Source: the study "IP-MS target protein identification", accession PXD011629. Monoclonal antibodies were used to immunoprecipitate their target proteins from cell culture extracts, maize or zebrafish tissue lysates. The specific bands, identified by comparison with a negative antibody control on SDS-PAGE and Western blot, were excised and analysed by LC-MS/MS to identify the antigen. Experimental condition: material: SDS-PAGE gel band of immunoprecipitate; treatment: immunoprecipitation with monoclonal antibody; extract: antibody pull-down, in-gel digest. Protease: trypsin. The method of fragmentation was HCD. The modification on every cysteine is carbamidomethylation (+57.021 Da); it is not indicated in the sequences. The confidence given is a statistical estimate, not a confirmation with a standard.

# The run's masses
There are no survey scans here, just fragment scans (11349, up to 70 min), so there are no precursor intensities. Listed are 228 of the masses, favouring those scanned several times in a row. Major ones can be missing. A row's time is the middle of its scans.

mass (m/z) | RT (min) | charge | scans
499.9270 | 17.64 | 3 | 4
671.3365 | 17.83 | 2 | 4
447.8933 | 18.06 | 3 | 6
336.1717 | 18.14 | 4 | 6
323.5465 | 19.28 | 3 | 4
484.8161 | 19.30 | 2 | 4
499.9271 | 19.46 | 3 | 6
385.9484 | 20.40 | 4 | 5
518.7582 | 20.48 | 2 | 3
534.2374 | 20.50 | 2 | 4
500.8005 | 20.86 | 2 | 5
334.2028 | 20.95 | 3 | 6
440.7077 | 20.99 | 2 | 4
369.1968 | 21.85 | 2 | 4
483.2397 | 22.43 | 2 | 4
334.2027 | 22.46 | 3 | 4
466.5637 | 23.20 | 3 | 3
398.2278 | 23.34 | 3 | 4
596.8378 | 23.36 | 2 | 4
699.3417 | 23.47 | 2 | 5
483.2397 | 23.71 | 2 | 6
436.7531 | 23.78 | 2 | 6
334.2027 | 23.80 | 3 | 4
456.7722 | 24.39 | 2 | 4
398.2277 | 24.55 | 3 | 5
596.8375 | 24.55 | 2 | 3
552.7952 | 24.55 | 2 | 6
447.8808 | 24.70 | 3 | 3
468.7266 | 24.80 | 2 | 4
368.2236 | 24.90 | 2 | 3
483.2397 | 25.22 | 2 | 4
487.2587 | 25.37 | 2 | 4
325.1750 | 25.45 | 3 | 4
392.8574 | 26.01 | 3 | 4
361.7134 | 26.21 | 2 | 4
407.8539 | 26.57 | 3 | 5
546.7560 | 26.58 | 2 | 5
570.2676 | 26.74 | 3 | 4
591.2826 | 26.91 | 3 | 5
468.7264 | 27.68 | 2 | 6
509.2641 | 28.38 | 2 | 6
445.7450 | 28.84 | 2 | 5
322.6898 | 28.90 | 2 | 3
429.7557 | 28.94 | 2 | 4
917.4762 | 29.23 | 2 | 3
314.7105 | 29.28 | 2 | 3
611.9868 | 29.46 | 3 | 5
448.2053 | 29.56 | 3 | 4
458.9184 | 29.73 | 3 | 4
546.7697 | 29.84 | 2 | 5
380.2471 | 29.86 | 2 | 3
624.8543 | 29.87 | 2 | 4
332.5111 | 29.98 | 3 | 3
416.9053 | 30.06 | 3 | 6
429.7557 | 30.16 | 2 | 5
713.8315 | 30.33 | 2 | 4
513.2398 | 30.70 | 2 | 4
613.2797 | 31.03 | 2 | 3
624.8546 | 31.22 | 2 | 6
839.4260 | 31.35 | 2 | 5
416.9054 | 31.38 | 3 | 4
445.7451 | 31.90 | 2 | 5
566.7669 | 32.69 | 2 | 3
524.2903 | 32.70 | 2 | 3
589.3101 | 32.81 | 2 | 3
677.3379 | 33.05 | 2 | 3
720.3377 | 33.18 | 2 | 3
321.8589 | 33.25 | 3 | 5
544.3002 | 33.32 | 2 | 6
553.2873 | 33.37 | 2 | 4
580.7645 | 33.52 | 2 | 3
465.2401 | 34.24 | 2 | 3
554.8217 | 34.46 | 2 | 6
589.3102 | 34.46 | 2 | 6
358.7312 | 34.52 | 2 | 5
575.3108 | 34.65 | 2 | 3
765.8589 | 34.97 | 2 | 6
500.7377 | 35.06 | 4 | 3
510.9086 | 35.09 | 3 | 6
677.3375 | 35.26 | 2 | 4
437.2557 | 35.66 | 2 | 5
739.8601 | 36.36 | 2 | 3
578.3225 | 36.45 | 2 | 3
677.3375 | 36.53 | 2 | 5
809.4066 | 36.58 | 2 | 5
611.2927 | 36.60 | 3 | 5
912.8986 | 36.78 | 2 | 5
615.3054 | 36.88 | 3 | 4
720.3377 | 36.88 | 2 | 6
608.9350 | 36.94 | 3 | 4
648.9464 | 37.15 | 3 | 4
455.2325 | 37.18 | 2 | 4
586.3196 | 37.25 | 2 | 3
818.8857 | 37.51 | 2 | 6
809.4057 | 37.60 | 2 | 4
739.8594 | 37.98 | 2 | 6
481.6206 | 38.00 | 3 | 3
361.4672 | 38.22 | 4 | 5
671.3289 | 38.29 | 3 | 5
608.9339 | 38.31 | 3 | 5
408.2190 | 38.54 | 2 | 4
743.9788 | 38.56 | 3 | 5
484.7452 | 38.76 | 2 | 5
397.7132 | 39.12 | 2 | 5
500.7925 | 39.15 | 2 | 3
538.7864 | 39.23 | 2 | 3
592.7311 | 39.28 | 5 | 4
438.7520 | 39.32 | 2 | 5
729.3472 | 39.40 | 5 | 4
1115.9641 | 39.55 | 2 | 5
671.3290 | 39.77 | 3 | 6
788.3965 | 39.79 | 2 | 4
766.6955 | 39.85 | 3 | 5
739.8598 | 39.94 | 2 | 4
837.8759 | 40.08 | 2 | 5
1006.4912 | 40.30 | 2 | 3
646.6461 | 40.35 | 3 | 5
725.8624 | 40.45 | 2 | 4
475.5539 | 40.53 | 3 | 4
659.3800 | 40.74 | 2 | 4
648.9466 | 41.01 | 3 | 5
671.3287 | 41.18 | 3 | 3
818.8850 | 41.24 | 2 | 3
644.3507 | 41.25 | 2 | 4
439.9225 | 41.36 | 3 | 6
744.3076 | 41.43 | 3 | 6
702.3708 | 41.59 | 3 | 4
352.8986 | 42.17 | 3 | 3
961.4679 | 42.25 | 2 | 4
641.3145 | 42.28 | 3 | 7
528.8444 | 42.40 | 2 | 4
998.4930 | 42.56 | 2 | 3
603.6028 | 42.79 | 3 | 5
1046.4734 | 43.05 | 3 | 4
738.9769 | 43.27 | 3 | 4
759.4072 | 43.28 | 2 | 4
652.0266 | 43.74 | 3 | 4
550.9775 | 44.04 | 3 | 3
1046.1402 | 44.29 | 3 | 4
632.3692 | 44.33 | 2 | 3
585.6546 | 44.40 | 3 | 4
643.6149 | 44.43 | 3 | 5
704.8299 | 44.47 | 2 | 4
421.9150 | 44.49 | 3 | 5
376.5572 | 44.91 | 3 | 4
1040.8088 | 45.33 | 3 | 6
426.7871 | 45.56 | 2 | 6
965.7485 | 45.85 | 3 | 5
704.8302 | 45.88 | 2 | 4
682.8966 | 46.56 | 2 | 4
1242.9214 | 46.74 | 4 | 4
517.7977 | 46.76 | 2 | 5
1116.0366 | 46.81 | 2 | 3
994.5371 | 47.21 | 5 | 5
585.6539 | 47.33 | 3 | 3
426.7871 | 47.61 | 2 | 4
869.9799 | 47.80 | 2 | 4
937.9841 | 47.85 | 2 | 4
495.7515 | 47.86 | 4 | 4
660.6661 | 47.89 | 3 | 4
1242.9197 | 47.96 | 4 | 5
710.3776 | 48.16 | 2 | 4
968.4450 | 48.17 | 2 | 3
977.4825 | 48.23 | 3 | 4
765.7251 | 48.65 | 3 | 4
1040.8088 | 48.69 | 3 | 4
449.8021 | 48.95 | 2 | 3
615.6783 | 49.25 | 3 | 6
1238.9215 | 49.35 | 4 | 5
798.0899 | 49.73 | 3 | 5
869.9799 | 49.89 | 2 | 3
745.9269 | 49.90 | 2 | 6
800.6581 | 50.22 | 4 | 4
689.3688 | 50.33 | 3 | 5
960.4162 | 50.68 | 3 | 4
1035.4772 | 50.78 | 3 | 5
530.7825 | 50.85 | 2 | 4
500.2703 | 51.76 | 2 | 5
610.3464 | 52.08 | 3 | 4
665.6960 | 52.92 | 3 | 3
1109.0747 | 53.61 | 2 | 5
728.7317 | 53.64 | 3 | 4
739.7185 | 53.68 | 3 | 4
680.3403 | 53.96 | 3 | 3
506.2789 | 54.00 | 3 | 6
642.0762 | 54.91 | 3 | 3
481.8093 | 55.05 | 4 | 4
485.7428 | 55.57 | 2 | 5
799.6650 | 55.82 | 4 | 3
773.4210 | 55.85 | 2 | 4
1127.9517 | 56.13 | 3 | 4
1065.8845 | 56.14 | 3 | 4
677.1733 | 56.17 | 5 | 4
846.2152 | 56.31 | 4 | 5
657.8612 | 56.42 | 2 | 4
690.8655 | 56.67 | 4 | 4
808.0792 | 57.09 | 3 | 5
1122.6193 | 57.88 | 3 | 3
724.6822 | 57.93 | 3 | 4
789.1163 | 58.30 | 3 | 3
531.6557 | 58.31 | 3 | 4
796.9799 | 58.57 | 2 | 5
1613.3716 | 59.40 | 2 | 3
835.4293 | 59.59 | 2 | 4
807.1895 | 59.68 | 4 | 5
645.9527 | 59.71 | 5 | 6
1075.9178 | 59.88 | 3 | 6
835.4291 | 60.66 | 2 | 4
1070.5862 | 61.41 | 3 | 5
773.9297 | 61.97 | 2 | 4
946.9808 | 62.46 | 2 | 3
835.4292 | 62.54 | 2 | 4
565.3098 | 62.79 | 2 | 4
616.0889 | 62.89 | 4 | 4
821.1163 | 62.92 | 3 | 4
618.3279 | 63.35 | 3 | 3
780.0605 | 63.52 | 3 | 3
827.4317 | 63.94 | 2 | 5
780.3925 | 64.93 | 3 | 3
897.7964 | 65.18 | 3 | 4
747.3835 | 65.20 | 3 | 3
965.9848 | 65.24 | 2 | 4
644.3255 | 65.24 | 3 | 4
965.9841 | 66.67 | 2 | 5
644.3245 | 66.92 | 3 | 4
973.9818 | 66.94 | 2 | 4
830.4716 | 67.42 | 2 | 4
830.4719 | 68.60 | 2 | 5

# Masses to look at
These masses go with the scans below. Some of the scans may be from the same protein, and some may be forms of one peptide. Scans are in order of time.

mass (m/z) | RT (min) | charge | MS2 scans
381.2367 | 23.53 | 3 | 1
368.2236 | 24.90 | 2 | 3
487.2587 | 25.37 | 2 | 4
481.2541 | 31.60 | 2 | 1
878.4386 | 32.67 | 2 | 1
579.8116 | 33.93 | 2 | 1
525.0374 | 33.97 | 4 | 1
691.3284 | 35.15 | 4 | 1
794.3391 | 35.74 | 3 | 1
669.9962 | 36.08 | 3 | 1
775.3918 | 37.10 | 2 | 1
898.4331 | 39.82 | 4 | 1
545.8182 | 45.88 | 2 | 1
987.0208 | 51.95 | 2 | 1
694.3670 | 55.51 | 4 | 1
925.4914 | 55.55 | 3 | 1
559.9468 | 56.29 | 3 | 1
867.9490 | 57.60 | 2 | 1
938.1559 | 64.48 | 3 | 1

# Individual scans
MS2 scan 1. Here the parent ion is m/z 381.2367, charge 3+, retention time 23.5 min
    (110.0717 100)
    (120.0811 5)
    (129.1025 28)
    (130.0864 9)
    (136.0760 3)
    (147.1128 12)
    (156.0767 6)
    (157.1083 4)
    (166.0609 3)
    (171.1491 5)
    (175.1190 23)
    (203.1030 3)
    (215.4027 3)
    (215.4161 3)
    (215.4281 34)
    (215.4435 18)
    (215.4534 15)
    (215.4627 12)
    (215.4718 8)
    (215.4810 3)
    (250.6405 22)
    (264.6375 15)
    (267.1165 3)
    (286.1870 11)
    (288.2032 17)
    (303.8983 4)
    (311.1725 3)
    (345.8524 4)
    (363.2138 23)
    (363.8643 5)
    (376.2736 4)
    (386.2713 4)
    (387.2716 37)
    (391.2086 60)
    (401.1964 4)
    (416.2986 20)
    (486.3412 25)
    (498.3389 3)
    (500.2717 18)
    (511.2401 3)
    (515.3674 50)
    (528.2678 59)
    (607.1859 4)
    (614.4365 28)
Call: RYAHVVLRK [secure]
Peak annotations:
immonium H 110.0717
b3 391.2086
b4 528.2678
y4 515.3674
y5 614.4365
y1-H2O 129.1025
a3 363.2138
y3 416.2986
a4 500.2717
b4²⁺ 264.6375
y1 147.1128
y2-NH3 286.1870
y1-NH3 130.0864
y4-NH3 498.3389
b4-NH3 511.2401
immonium Y 136.0760

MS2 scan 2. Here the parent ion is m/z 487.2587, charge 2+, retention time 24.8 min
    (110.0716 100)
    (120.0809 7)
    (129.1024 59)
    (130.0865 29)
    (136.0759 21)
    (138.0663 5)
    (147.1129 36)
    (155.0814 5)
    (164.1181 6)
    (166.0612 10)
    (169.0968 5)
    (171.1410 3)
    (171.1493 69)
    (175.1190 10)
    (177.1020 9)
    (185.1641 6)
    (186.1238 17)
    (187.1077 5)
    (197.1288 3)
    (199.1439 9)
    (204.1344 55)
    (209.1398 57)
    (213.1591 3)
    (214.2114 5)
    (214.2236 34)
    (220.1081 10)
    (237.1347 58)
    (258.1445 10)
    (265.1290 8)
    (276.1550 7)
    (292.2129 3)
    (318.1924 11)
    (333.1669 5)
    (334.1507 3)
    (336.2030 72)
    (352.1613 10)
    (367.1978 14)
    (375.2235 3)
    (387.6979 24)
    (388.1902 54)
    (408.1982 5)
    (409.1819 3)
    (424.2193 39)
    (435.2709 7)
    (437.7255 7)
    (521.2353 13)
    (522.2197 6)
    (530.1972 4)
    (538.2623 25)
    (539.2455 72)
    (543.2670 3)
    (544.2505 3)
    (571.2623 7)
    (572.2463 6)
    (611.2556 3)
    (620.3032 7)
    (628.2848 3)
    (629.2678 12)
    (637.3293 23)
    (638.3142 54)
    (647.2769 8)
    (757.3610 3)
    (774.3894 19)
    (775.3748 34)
Call: no peptide assigned
Some peaks fit a peptide that may have been co-isolated: VVHVNGYGK (2+), giving y1 147.1129, b2 199.1439, y2 204.1344, b3 336.2030, y3 367.1978, y4 424.2193, b4 435.2709, y5 538.2623, y6 637.3293, y7 774.3894

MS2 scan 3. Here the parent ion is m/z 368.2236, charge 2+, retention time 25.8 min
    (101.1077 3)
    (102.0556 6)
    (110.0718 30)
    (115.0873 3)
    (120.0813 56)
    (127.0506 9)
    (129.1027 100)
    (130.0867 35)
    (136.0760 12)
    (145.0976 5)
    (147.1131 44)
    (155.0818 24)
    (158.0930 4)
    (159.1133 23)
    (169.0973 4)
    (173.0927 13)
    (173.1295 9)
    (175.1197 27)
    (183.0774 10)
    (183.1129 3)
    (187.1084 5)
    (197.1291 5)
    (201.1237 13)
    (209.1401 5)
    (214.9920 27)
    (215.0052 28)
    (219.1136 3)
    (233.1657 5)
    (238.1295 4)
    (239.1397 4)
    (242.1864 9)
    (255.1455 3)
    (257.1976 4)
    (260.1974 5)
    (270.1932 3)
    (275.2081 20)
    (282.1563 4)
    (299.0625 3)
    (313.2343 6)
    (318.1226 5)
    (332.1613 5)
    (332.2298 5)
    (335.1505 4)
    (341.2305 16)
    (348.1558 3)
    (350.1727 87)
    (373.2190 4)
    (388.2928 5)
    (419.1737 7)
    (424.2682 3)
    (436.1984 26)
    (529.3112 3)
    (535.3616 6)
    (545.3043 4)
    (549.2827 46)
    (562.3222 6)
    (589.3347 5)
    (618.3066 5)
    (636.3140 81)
Call: none found

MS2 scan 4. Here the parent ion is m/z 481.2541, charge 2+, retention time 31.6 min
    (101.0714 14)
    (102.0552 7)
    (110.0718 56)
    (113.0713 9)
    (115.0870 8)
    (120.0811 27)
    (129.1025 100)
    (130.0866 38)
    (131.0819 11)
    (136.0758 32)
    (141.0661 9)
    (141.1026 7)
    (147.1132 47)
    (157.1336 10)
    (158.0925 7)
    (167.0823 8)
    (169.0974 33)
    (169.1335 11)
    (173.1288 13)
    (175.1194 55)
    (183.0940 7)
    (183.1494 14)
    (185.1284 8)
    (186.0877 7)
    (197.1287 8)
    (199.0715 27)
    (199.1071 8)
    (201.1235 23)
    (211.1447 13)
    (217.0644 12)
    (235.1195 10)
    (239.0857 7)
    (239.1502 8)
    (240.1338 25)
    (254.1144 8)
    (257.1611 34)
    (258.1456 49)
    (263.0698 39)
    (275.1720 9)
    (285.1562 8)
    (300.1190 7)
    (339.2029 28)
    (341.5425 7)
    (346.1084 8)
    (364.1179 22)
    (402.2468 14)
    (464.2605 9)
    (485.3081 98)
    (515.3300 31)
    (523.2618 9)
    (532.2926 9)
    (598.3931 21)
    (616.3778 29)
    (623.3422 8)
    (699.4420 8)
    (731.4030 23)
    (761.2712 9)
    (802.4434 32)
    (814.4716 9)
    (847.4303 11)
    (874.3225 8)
Call: M(+15.99)DTLPIQK [secure]
Peak annotations:
y1-H2O 129.1025
y4 485.3081
y2-NH3 258.1456
y1 147.1132
b2 263.0698
y1-NH3 130.0866
y2-H2O 257.1611
int. PIQ 339.2029
b2-CH4SO 199.0715
b3 364.1179
y5 598.3931
immonium Q 101.0714
y2 275.1720
y7 814.4716
b3-H2O 346.1084
y6 699.4420
b6-CH4SO 623.3422
b3-CH4SO 300.1190

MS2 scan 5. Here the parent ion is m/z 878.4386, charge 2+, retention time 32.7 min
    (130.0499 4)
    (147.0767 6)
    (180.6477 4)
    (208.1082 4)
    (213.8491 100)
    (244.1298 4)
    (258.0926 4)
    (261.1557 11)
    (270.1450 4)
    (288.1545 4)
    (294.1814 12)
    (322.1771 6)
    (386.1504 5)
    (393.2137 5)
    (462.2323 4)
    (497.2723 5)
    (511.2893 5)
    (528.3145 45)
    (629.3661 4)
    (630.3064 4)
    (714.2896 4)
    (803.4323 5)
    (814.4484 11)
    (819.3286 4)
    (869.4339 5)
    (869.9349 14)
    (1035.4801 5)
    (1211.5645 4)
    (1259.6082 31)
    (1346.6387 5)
Call: QPLASPCQASSTPGLNK [probable]
Peak annotations:
y5 528.3145
y12 1259.6082
y2 261.1557
b3-NH3 322.1771
y5-NH3 511.2893
y13 1346.6387
prec-H2O²⁺ 869.4339
b4-NH3 393.2137
int. PCQ 386.1504
b5 497.2723
y8 803.4323
y6 629.3661
int. PC 258.0926
y12²⁺ 630.3064
y2-NH3 244.1298
b2-H2O 208.1082

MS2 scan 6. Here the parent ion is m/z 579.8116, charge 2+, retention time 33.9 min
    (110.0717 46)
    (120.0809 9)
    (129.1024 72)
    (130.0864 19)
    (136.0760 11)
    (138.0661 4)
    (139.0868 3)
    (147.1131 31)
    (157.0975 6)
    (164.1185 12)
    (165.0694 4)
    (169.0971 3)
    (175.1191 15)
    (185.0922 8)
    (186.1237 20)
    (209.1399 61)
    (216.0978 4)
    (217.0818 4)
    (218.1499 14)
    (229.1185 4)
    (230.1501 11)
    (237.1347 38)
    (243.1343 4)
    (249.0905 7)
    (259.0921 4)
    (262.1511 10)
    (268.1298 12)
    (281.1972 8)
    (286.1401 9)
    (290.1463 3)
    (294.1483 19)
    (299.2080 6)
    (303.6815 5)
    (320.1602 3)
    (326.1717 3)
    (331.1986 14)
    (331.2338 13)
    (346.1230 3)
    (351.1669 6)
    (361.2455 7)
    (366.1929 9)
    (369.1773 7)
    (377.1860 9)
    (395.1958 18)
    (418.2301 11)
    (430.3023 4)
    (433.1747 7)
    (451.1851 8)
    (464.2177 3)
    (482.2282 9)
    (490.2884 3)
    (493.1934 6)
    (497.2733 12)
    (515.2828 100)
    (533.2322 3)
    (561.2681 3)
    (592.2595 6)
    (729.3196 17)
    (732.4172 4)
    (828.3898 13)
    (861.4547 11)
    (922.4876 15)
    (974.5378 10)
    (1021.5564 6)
Call: HVFSEEVLAK [secure]
Peak annotations:
y1-H2O 129.1024
a2 209.1399
immonium H 110.0717
b2 237.1347
y1 147.1131
y1-NH3 130.0864
b6 729.3196
y8 922.4876
y2 218.1499
y3 331.2338
b7 828.3898
immonium F 120.0809
b3-H2O 366.1929
int. FSEE 493.1934
y9 1021.5564
y4 430.3023
int. SEE 346.1230
Probably co-isolated: GKIELEETIK (2+), giving b2 186.1237, b3 299.2080, y3 361.2455, y4 490.2884, y6 732.4172, y7 861.4547, y8 974.5378

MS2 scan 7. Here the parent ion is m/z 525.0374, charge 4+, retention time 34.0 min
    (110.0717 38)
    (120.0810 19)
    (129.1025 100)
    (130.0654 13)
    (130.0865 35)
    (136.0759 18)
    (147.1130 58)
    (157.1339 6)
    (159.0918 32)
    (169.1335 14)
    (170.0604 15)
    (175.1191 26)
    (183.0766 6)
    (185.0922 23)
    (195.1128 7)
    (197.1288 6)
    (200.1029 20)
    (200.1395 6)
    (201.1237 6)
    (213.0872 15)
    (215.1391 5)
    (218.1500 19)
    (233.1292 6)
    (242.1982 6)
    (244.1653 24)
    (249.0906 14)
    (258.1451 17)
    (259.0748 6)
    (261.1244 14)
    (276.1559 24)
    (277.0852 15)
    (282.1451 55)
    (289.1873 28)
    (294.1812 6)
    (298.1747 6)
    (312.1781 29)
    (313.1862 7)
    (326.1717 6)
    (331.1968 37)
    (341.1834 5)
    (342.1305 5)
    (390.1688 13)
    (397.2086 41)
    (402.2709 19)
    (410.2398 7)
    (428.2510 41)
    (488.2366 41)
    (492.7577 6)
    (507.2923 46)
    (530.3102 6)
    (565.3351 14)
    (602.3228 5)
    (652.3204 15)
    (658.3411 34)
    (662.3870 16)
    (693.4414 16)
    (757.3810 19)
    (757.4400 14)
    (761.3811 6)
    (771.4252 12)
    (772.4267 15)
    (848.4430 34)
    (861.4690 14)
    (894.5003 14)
Call: RIM(+15.99)LLNHPDKGGSPYIAAK [secure]
Peak annotations:
y1-H2O 129.1025
y1 147.1130
immonium H 110.0717
y1-NH3 130.0865
b15²⁺ 848.4430
y3 289.1873
y2 218.1500
y4 402.2709
immonium Y 136.0759
y6 662.3870
b6-CH4SO 693.4414
b6 757.4400
b7 894.5003
y5 565.3351
b4 530.3102
y2-H2O 200.1395
y2-NH3 201.1237
a2 242.1982
y12²⁺ 602.3228
int. PDK 341.1834

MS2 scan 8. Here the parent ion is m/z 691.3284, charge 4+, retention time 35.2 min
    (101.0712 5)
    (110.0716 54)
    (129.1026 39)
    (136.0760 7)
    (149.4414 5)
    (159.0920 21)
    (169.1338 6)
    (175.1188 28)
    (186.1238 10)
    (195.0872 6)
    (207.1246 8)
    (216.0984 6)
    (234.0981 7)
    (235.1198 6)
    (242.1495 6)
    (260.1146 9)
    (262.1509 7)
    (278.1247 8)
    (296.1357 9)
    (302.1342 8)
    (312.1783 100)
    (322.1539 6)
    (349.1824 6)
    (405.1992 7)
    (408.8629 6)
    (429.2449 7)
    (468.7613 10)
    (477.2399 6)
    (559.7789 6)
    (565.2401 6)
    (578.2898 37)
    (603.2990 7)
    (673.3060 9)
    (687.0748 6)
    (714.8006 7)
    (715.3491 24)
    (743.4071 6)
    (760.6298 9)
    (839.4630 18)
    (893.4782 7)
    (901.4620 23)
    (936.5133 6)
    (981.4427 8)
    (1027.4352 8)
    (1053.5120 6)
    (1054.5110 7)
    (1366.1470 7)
Call: GTHHGLLANPHSIYSEM(+15.99)WHTQSSR [probable]
Peak annotations:
immonium H 110.0716
y5 578.2898
y1 175.1188
y6 715.3491
b9 901.4620
immonium W 159.0920
b3 296.1357
b3-H2O 278.1247
int. PH-CO 207.1246
y2 262.1509
immonium Y 136.0760
b6 603.2990
int. PH 235.1198
y3 349.1824
int. QS 216.0984
int. HG 195.0872
b11-NH3²⁺ 559.7789
y4 477.2399
prec-NH3⁴⁺ 687.0748
immonium Q 101.0712

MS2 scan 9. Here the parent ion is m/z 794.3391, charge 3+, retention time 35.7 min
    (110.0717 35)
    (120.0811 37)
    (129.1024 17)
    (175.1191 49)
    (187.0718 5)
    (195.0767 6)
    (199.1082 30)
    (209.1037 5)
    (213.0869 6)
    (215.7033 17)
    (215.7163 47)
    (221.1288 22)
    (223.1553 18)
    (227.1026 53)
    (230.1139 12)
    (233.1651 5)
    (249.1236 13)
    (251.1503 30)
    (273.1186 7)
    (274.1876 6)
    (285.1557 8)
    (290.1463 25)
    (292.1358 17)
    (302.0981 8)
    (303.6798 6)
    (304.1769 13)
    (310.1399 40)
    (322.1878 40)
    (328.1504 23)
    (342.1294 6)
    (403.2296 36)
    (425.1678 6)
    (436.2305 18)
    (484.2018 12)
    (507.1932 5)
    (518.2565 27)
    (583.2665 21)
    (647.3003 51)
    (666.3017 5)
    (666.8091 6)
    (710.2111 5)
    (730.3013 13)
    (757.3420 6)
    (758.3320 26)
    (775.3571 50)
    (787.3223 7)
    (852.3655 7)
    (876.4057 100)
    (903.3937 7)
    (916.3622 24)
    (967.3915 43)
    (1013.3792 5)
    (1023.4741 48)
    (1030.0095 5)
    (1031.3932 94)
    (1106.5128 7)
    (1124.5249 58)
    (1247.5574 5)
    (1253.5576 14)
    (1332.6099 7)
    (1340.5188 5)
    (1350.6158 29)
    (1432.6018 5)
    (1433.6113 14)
Call: HLANM(+15.99)M(+15.99)GEDPETFTQEDIDR [secure]
Peak annotations:
y7 876.4057
b9 1031.3932
y9 1124.5249
int. PE 227.1026
y5 647.3003
y6 775.3571
y1 175.1191
y8 1023.4741
b9-CH4SO 967.3915
int. PET-H2O 310.1399
b3 322.1878
immonium F 120.0811
y3 403.2296
immonium H 110.0717
b2 251.1503
int. PE-CO 199.1082
y11 1350.6158
y4 518.2565
y6-NH3 758.3320
y2 290.1463
b8 916.3622
int. PET 328.1504
int. TF-CO 221.1288
b5 583.2665
b4 436.2305
a2 223.1553
b5²⁺ 292.1358
y10 1253.5576
b6 730.3013
b3-H2O 304.1769
int. TF 249.1236
int. TQ 230.1139
int. GED 302.0981
y9-H2O 1106.5128
y11-H2O 1332.6099
b7 787.3223
b8-CH4SO 852.3655
y2-NH3 273.1186
int. EDP 342.1294
y6-H2O 757.3420
int. DP 213.0869
y11-H2O²⁺ 666.8091
int. GE 187.0718
b6-CH4SO 666.3017
b12-H2O 1340.5188
b9-H2O²⁺ 507.1932
b9-H2O 1013.3792

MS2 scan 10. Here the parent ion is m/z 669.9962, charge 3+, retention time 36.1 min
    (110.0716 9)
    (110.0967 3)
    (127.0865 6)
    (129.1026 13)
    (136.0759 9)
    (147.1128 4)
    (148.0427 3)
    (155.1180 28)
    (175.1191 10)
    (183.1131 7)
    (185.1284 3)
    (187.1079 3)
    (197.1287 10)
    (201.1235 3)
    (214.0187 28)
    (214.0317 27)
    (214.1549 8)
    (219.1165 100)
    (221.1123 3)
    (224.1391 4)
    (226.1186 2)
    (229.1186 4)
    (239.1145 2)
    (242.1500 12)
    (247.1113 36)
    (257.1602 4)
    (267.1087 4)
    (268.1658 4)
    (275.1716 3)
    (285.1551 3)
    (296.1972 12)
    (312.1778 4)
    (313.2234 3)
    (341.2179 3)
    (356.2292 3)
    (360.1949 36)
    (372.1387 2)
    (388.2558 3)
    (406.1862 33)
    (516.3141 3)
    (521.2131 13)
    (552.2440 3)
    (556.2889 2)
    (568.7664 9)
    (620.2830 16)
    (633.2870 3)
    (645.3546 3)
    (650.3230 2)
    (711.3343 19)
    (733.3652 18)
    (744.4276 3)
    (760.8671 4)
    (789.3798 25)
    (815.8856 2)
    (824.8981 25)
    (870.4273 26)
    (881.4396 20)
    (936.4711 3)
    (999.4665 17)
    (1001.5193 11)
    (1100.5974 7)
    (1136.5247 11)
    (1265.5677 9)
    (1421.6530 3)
Call: M(+15.99)VLAGVGVEHEHLVDCAR [secure]
Peak annotations:
a2 219.1165
b3 360.1949
b2 247.1113
y3 406.1862
y7 870.4273
y14²⁺ 789.3798
y15²⁺ 824.8981
y16²⁺ 881.4396
y12²⁺ 711.3343
y6 733.3652
y8 999.4665
y5 620.2830
y4 521.2131
int. LAG 242.1500
b3-CH4SO 296.1972
y9 1136.5247
y1 175.1191
y9²⁺ 568.7664
immonium H 110.0716
y10 1265.5677
b2-CH4SO 183.1131
y13²⁺ 760.8671
int. VE 229.1186
int. EH 267.1087
y12 1421.6530
y10²⁺ 633.2870
int. VLAG 341.2179
int. AGVG 285.1551
int. VE-CO 201.1235
int. LA 185.1284
int. EH-CO 239.1145
y15-H2O²⁺ 815.8856

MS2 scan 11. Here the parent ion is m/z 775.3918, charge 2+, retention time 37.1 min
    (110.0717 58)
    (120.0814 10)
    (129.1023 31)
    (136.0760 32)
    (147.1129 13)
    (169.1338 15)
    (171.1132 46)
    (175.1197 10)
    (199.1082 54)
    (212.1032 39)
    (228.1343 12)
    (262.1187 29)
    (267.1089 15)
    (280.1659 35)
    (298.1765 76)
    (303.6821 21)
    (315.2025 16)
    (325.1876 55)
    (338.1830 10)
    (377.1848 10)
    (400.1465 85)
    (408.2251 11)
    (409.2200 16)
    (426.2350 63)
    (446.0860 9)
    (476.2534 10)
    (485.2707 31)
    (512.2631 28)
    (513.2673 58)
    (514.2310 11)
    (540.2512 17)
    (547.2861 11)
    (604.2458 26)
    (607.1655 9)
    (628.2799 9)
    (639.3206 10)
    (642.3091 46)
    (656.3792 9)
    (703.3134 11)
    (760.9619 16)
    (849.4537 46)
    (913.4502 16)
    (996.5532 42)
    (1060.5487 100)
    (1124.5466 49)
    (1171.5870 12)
Call: TPVQPNPIVYM(+15.99)M(+15.99)K [secure]
Peak annotations:
y9-CH4SO 1060.5487
b3 298.1765
b4 426.2350
int. PVQ 325.1876
b2 199.1082
y9 1124.5466
y7-CH4SO 849.4537
a2 171.1132
b3-H2O 280.1659
immonium Y 136.0760
y1-H2O 129.1023
y4 604.2458
y4-CH4SO 540.2512
y7 913.4502
y1 147.1129
y5 703.3134
b4-H2O 408.2251
y3-CH4SO 377.1848
y5-CH4SO 639.3206

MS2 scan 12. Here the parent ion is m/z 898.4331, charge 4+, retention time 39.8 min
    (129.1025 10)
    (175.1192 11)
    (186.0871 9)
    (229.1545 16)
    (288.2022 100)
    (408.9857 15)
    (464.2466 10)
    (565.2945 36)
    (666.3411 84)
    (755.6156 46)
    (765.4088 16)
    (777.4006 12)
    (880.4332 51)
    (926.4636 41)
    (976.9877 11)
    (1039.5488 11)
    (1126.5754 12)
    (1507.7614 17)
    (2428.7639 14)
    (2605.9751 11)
Call: TERPVNSAALSPNYDHVVLGGGQEAM(+15.99)DVTTTSTR via the M+1 peak [probable]
Peak annotations:
y6 666.3411
y8 880.4332
b9 926.4636
y5 565.2945
y7 765.4088
b11 1126.5754
y1 175.1192
b10 1039.5488
y4 464.2466
int. GQ 186.0871

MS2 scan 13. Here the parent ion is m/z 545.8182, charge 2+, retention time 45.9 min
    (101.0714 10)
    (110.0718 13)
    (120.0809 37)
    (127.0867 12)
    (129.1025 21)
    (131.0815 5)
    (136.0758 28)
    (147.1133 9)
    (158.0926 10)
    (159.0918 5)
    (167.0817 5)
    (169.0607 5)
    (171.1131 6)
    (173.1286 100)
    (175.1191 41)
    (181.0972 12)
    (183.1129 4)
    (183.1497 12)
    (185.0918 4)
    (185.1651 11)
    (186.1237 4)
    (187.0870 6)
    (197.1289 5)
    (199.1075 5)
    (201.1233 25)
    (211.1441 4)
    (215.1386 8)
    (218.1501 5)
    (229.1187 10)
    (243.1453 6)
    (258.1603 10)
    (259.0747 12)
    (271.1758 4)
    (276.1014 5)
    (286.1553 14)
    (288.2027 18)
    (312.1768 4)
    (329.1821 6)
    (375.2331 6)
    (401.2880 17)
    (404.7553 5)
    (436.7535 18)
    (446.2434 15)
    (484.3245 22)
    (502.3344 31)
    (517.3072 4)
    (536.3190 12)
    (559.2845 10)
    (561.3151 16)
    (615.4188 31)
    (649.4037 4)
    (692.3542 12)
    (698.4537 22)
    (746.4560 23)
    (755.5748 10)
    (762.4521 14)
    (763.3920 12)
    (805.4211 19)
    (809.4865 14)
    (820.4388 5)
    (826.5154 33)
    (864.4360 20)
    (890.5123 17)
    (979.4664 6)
Call: SIQM(+15.99)LTLLR [secure]
Peak annotations:
a2 173.1286
y1 175.1191
y7-CH4SO 826.5154
y5 615.4188
y4 502.3344
b2 201.1233
y4-H2O 484.3245
y6-CH4SO 698.4537
y7-H2O²⁺ 436.7535
y2 288.2027
y7 890.5123
y3 401.2880
y6 762.4521
y1-NH3 158.0926
immonium Q 101.0714
b3 329.1821
b2-H2O 183.1129
y2-NH3 271.1758

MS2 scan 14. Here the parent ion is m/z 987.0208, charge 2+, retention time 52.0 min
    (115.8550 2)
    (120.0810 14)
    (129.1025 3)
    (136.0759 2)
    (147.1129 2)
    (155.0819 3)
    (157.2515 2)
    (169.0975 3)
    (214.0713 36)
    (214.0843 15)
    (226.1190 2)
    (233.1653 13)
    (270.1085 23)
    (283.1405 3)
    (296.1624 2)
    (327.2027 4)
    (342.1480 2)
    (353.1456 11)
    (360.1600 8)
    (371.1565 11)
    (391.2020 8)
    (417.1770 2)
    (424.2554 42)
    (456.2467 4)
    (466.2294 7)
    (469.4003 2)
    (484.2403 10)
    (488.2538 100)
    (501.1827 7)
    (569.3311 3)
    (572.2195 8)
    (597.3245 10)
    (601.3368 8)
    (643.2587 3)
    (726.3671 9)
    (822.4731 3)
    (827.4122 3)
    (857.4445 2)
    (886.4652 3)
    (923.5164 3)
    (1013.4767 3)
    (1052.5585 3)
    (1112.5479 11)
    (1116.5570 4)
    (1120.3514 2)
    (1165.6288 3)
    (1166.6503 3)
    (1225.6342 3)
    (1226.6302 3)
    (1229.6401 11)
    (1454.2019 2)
Call: IFPGDTILETGEVIPPM(+15.99)K [probable]
Peak annotations:
y4 488.2538
y4-CH4SO 424.2554
int. PGD 270.1085
immonium F 120.0810
a2 233.1653
y11 1229.6401
int. PGDT 371.1565
int. PGDTI 484.2403
int. PGDTIL 597.3245
y5 601.3368
y3 391.2020
y10 1116.5570
y3-CH4SO 327.2027
y8 886.4652
y10-CH4SO 1052.5585
y1-H2O 129.1025
y9-CH4SO 923.5164
y8-CH4SO 822.4731
int. PPM(+15.99) 342.1480
int. FPGD 417.1770
y1 147.1129

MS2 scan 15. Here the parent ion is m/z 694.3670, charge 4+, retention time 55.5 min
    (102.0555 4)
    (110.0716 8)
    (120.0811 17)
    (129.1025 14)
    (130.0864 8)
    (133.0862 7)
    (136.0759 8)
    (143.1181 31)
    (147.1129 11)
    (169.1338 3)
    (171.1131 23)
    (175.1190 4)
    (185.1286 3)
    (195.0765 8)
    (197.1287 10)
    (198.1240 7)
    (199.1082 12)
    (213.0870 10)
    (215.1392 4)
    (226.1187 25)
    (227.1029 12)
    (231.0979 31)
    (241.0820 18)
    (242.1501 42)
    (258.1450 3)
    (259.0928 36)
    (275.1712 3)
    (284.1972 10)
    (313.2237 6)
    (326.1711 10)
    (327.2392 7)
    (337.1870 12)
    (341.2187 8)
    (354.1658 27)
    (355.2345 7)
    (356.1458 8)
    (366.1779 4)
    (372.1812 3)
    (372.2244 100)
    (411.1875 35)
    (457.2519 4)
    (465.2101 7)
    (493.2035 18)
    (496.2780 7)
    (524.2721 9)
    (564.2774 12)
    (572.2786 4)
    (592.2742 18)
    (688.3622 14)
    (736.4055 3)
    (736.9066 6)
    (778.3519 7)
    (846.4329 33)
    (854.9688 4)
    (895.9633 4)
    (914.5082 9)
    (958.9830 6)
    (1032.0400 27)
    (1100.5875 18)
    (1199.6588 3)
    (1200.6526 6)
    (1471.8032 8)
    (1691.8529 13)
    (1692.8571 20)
Call: EELGLAVPEEHVWGLLRPVYDPQK [probable]
Peak annotations:
y3 372.2244
int. GLA 242.1501
b2 259.0928
b4-H2O 411.1875
y7 846.4329
int. LG-CO 143.1181
a2 231.0979
b3-H2O 354.1658
y17²⁺ 1032.0400
int. PQ 226.1187
int. LG 171.1131
int. PEEHV 592.2742
int. PEEH 493.2035
b2-H2O 241.0820
y1-H2O 129.1025
y17³⁺ 688.3622
int. PE 227.1029
int. PE-CO 199.1082
y1 147.1129
int. LGL 284.1972
int. DP 213.0870
int. VPE 326.1711
int. VP 197.1287
b5-H2O 524.2721
int. PEE 356.1458
int. GLAV 341.2187
y12 1471.8032
immonium Y 136.0759
y1-NH3 130.0864
immonium H 110.0716
int. PEEHVW 778.3519
int. PQ-CO 198.1240
int. LGLA 355.2345
y12²⁺ iso1 736.9066
a1 102.0555
int. EHV 366.1779
y12²⁺ 736.4055
y2-NH3 258.1450
y2 275.1712
b3 372.1812
int. LA 185.1286
int. VP-CO 169.1338

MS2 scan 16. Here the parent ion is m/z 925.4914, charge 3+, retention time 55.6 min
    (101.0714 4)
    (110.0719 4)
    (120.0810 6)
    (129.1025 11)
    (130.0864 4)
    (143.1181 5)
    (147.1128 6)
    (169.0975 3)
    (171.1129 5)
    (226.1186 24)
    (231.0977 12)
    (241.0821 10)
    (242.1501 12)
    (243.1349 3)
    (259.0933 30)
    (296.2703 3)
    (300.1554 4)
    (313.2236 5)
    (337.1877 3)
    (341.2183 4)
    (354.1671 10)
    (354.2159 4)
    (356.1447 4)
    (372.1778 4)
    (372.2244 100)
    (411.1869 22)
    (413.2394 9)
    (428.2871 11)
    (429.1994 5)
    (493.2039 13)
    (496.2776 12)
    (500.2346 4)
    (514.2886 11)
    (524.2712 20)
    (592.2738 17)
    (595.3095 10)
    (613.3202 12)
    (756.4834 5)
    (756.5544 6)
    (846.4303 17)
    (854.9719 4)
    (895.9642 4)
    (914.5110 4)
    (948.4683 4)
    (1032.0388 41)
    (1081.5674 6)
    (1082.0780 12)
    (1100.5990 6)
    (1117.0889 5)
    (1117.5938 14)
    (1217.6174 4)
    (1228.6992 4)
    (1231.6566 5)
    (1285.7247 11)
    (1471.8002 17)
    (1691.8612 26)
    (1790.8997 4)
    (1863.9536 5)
Same neutral mass as scan 15, in a different charge state and at about the same time. Recurring here: scan 15's b2, b3, y1, y3, y7, y12 and y17²⁺.
Call: EELGLAVPEEHVWGLLRPVYDPQK [secure]
Peak annotations:
y3 372.2244
y17²⁺ 1032.0388
b2 259.0933
int. PQ 226.1186
b4-H2O 411.1869
b5-H2O 524.2712
y12 1471.8002
y7 846.4303
int. PEEHV 592.2738
int. PEEH 493.2039
int. GLA 242.1501
y18²⁺ iso1 1082.0780
a2 231.0977
b6 613.3202
y11 1285.7247
y1-H2O 129.1025
b6-H2O 595.3095
b3-H2O 354.1671
b2-H2O 241.0821
int. ELGL 413.2394
y1 147.1128
y18²⁺ 1081.5674
b4 429.1994
int. LG 171.1129
int. LG-CO 143.1181
y19²⁺ 1117.0889
immonium H 110.0719
int. ELG 300.1554
y1-NH3 130.0864
int. GLAV 341.2183
y3-H2O 354.2159
b3 372.1778
y10 1228.6992
int. PEE 356.1447
immonium Q 101.0714
int. EL 243.1349

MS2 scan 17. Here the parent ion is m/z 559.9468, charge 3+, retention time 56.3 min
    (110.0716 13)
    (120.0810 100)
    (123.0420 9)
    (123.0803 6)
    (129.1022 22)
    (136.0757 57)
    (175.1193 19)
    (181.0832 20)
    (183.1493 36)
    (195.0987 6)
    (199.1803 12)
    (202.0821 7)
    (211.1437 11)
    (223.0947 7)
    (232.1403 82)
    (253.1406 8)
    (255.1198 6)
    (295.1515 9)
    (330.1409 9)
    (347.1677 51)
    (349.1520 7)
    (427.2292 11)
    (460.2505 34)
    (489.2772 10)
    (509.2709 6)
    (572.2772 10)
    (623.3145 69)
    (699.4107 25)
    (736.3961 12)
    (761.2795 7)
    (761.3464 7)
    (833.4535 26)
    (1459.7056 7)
Call: YSNFVSFPLYLN(+0.98)GR [secure]
Peak annotations:
immonium F 120.0810
y2 232.1403
y5 623.3145
immonium Y 136.0757
y3 347.1677
int. PL-CO 183.1493
y4 460.2505
y7 833.4535
y1 175.1193
y6 736.3961
int. PL 211.1437
y3-NH3 330.1409
int. SN 202.0821
int. SNF 349.1520

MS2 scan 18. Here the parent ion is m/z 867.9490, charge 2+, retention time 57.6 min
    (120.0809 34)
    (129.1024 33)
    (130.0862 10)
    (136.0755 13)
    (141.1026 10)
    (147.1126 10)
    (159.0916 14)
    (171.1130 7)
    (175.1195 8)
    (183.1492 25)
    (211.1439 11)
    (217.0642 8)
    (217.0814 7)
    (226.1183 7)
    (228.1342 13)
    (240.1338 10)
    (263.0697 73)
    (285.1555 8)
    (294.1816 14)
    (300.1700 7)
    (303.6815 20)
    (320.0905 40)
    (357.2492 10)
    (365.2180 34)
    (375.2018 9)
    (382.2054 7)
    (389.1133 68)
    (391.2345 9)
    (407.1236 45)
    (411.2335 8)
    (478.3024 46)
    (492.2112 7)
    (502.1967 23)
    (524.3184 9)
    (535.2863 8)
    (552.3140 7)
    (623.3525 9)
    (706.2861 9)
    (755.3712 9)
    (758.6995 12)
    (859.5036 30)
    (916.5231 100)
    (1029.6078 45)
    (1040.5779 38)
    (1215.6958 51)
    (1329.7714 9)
Call: M(+15.99)DGSIWLGPNAVLAFK [secure]
Peak annotations:
y9 916.5231
b2 263.0697
b4-H2O 389.1133
y11 1215.6958
y4 478.3024
b4 407.1236
y10 1029.6078
b3 320.0905
y3 365.2180
immonium F 120.0809
y1-H2O 129.1024
y8 859.5036
b5-H2O 502.1967
immonium W 159.0916
y2 294.1816
y1-NH3 130.0862
y1 147.1126
b7-CH4SO 755.3712
b6 706.2861
int. NAV 285.1555
int. IW 300.1700
int. LGPN 382.2054
int. LG 171.1130

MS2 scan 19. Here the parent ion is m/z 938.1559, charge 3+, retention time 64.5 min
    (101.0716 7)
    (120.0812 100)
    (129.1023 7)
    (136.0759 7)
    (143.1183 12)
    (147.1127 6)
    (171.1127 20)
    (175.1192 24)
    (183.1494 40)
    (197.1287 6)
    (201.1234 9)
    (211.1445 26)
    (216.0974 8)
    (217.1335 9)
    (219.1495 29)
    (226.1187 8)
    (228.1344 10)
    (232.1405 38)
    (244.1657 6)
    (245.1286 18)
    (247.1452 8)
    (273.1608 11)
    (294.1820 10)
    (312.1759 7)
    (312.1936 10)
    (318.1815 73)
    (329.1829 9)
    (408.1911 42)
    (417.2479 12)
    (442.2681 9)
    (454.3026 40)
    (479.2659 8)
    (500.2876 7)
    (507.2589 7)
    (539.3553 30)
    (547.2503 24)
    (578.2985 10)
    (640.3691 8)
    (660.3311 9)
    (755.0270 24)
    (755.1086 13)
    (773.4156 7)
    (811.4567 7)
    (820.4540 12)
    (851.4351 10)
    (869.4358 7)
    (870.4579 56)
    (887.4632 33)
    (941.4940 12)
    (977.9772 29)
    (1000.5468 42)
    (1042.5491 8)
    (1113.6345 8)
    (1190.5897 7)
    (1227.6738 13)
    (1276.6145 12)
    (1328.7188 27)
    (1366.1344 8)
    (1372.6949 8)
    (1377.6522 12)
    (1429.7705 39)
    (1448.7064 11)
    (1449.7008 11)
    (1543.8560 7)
Call: GIFVQSLIPFYVATSM(+15.99)TAPSNFLHR [secure]
Peak annotations:
immonium F 120.0812
b3 318.1815
y7 870.4579
int. PFY 408.1911
y17²⁺ 977.9772
y1 175.1192
b2 171.1127
y12 1377.6522
a2 143.1183
y8 941.4940
y11 1276.6145
b4 417.2479
y13 iso1 1449.7008
y13 1448.7064
int. PFYVA 578.2985
int. QSL 329.1829
int. QSLI 442.2681
y9 1042.5491
y2 312.1759
immonium Q 101.0716
int. PFYV 507.2589
y6 773.4156
immonium Y 136.0759

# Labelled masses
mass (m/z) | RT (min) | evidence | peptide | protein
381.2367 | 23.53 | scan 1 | RYAHVVLRK | RPS18
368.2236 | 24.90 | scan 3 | no label | -
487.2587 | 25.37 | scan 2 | no label | -
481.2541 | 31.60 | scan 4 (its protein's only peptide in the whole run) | M(+15.99)DTLPIQK | OMA1 (rests on one peptide)
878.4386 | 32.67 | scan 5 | QPLASPCQASSTPGLNK | NUDT8
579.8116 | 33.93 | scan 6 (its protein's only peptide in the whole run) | HVFSEEVLAK | PTCD2 (rests on one peptide)
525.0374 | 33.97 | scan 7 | RIM(+15.99)LLNHPDKGGSPYIAAK | DNAJC19
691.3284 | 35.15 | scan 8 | GTHHGLLANPHSIYSEM(+15.99)WHTQSSR | ABCB7
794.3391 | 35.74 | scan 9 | HLANM(+15.99)M(+15.99)GEDPETFTQEDIDR | MRPS9
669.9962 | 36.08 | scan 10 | M(+15.99)VLAGVGVEHEHLVDCAR | PMPCA
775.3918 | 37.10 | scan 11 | TPVQPNPIVYM(+15.99)M(+15.99)K | NDUFB10
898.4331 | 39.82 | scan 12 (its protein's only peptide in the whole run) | TERPVNSAALSPNYDHVVLGGGQEAM(+15.99)DVTTTSTR via the M+1 peak | EIF3I (rests on one peptide)
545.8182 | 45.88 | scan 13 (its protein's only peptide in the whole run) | SIQM(+15.99)LTLLR | TMED1 (rests on one peptide)
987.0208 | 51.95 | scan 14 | IFPGDTILETGEVIPPM(+15.99)K | NDUFB6
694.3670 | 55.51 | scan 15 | EELGLAVPEEHVWGLLRPVYDPQK | NUDT8
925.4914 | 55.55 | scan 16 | EELGLAVPEEHVWGLLRPVYDPQK | NUDT8
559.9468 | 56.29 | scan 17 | YSNFVSFPLYLN(+0.98)GR | TRAP1
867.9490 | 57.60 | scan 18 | M(+15.99)DGSIWLGPNAVLAFK | L2HGDH
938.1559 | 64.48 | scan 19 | GIFVQSLIPFYVATSM(+15.99)TAPSNFLHR | HSDL1

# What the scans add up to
- Scans 5, 15 and 16: 2 peptides of Mitochondrial coenzyme A diphosphatase NUDT8 (NUDT8, Q8WV74, Homo sapiens). These scans cover residues 88-111 and 218-234 of its 236 residues.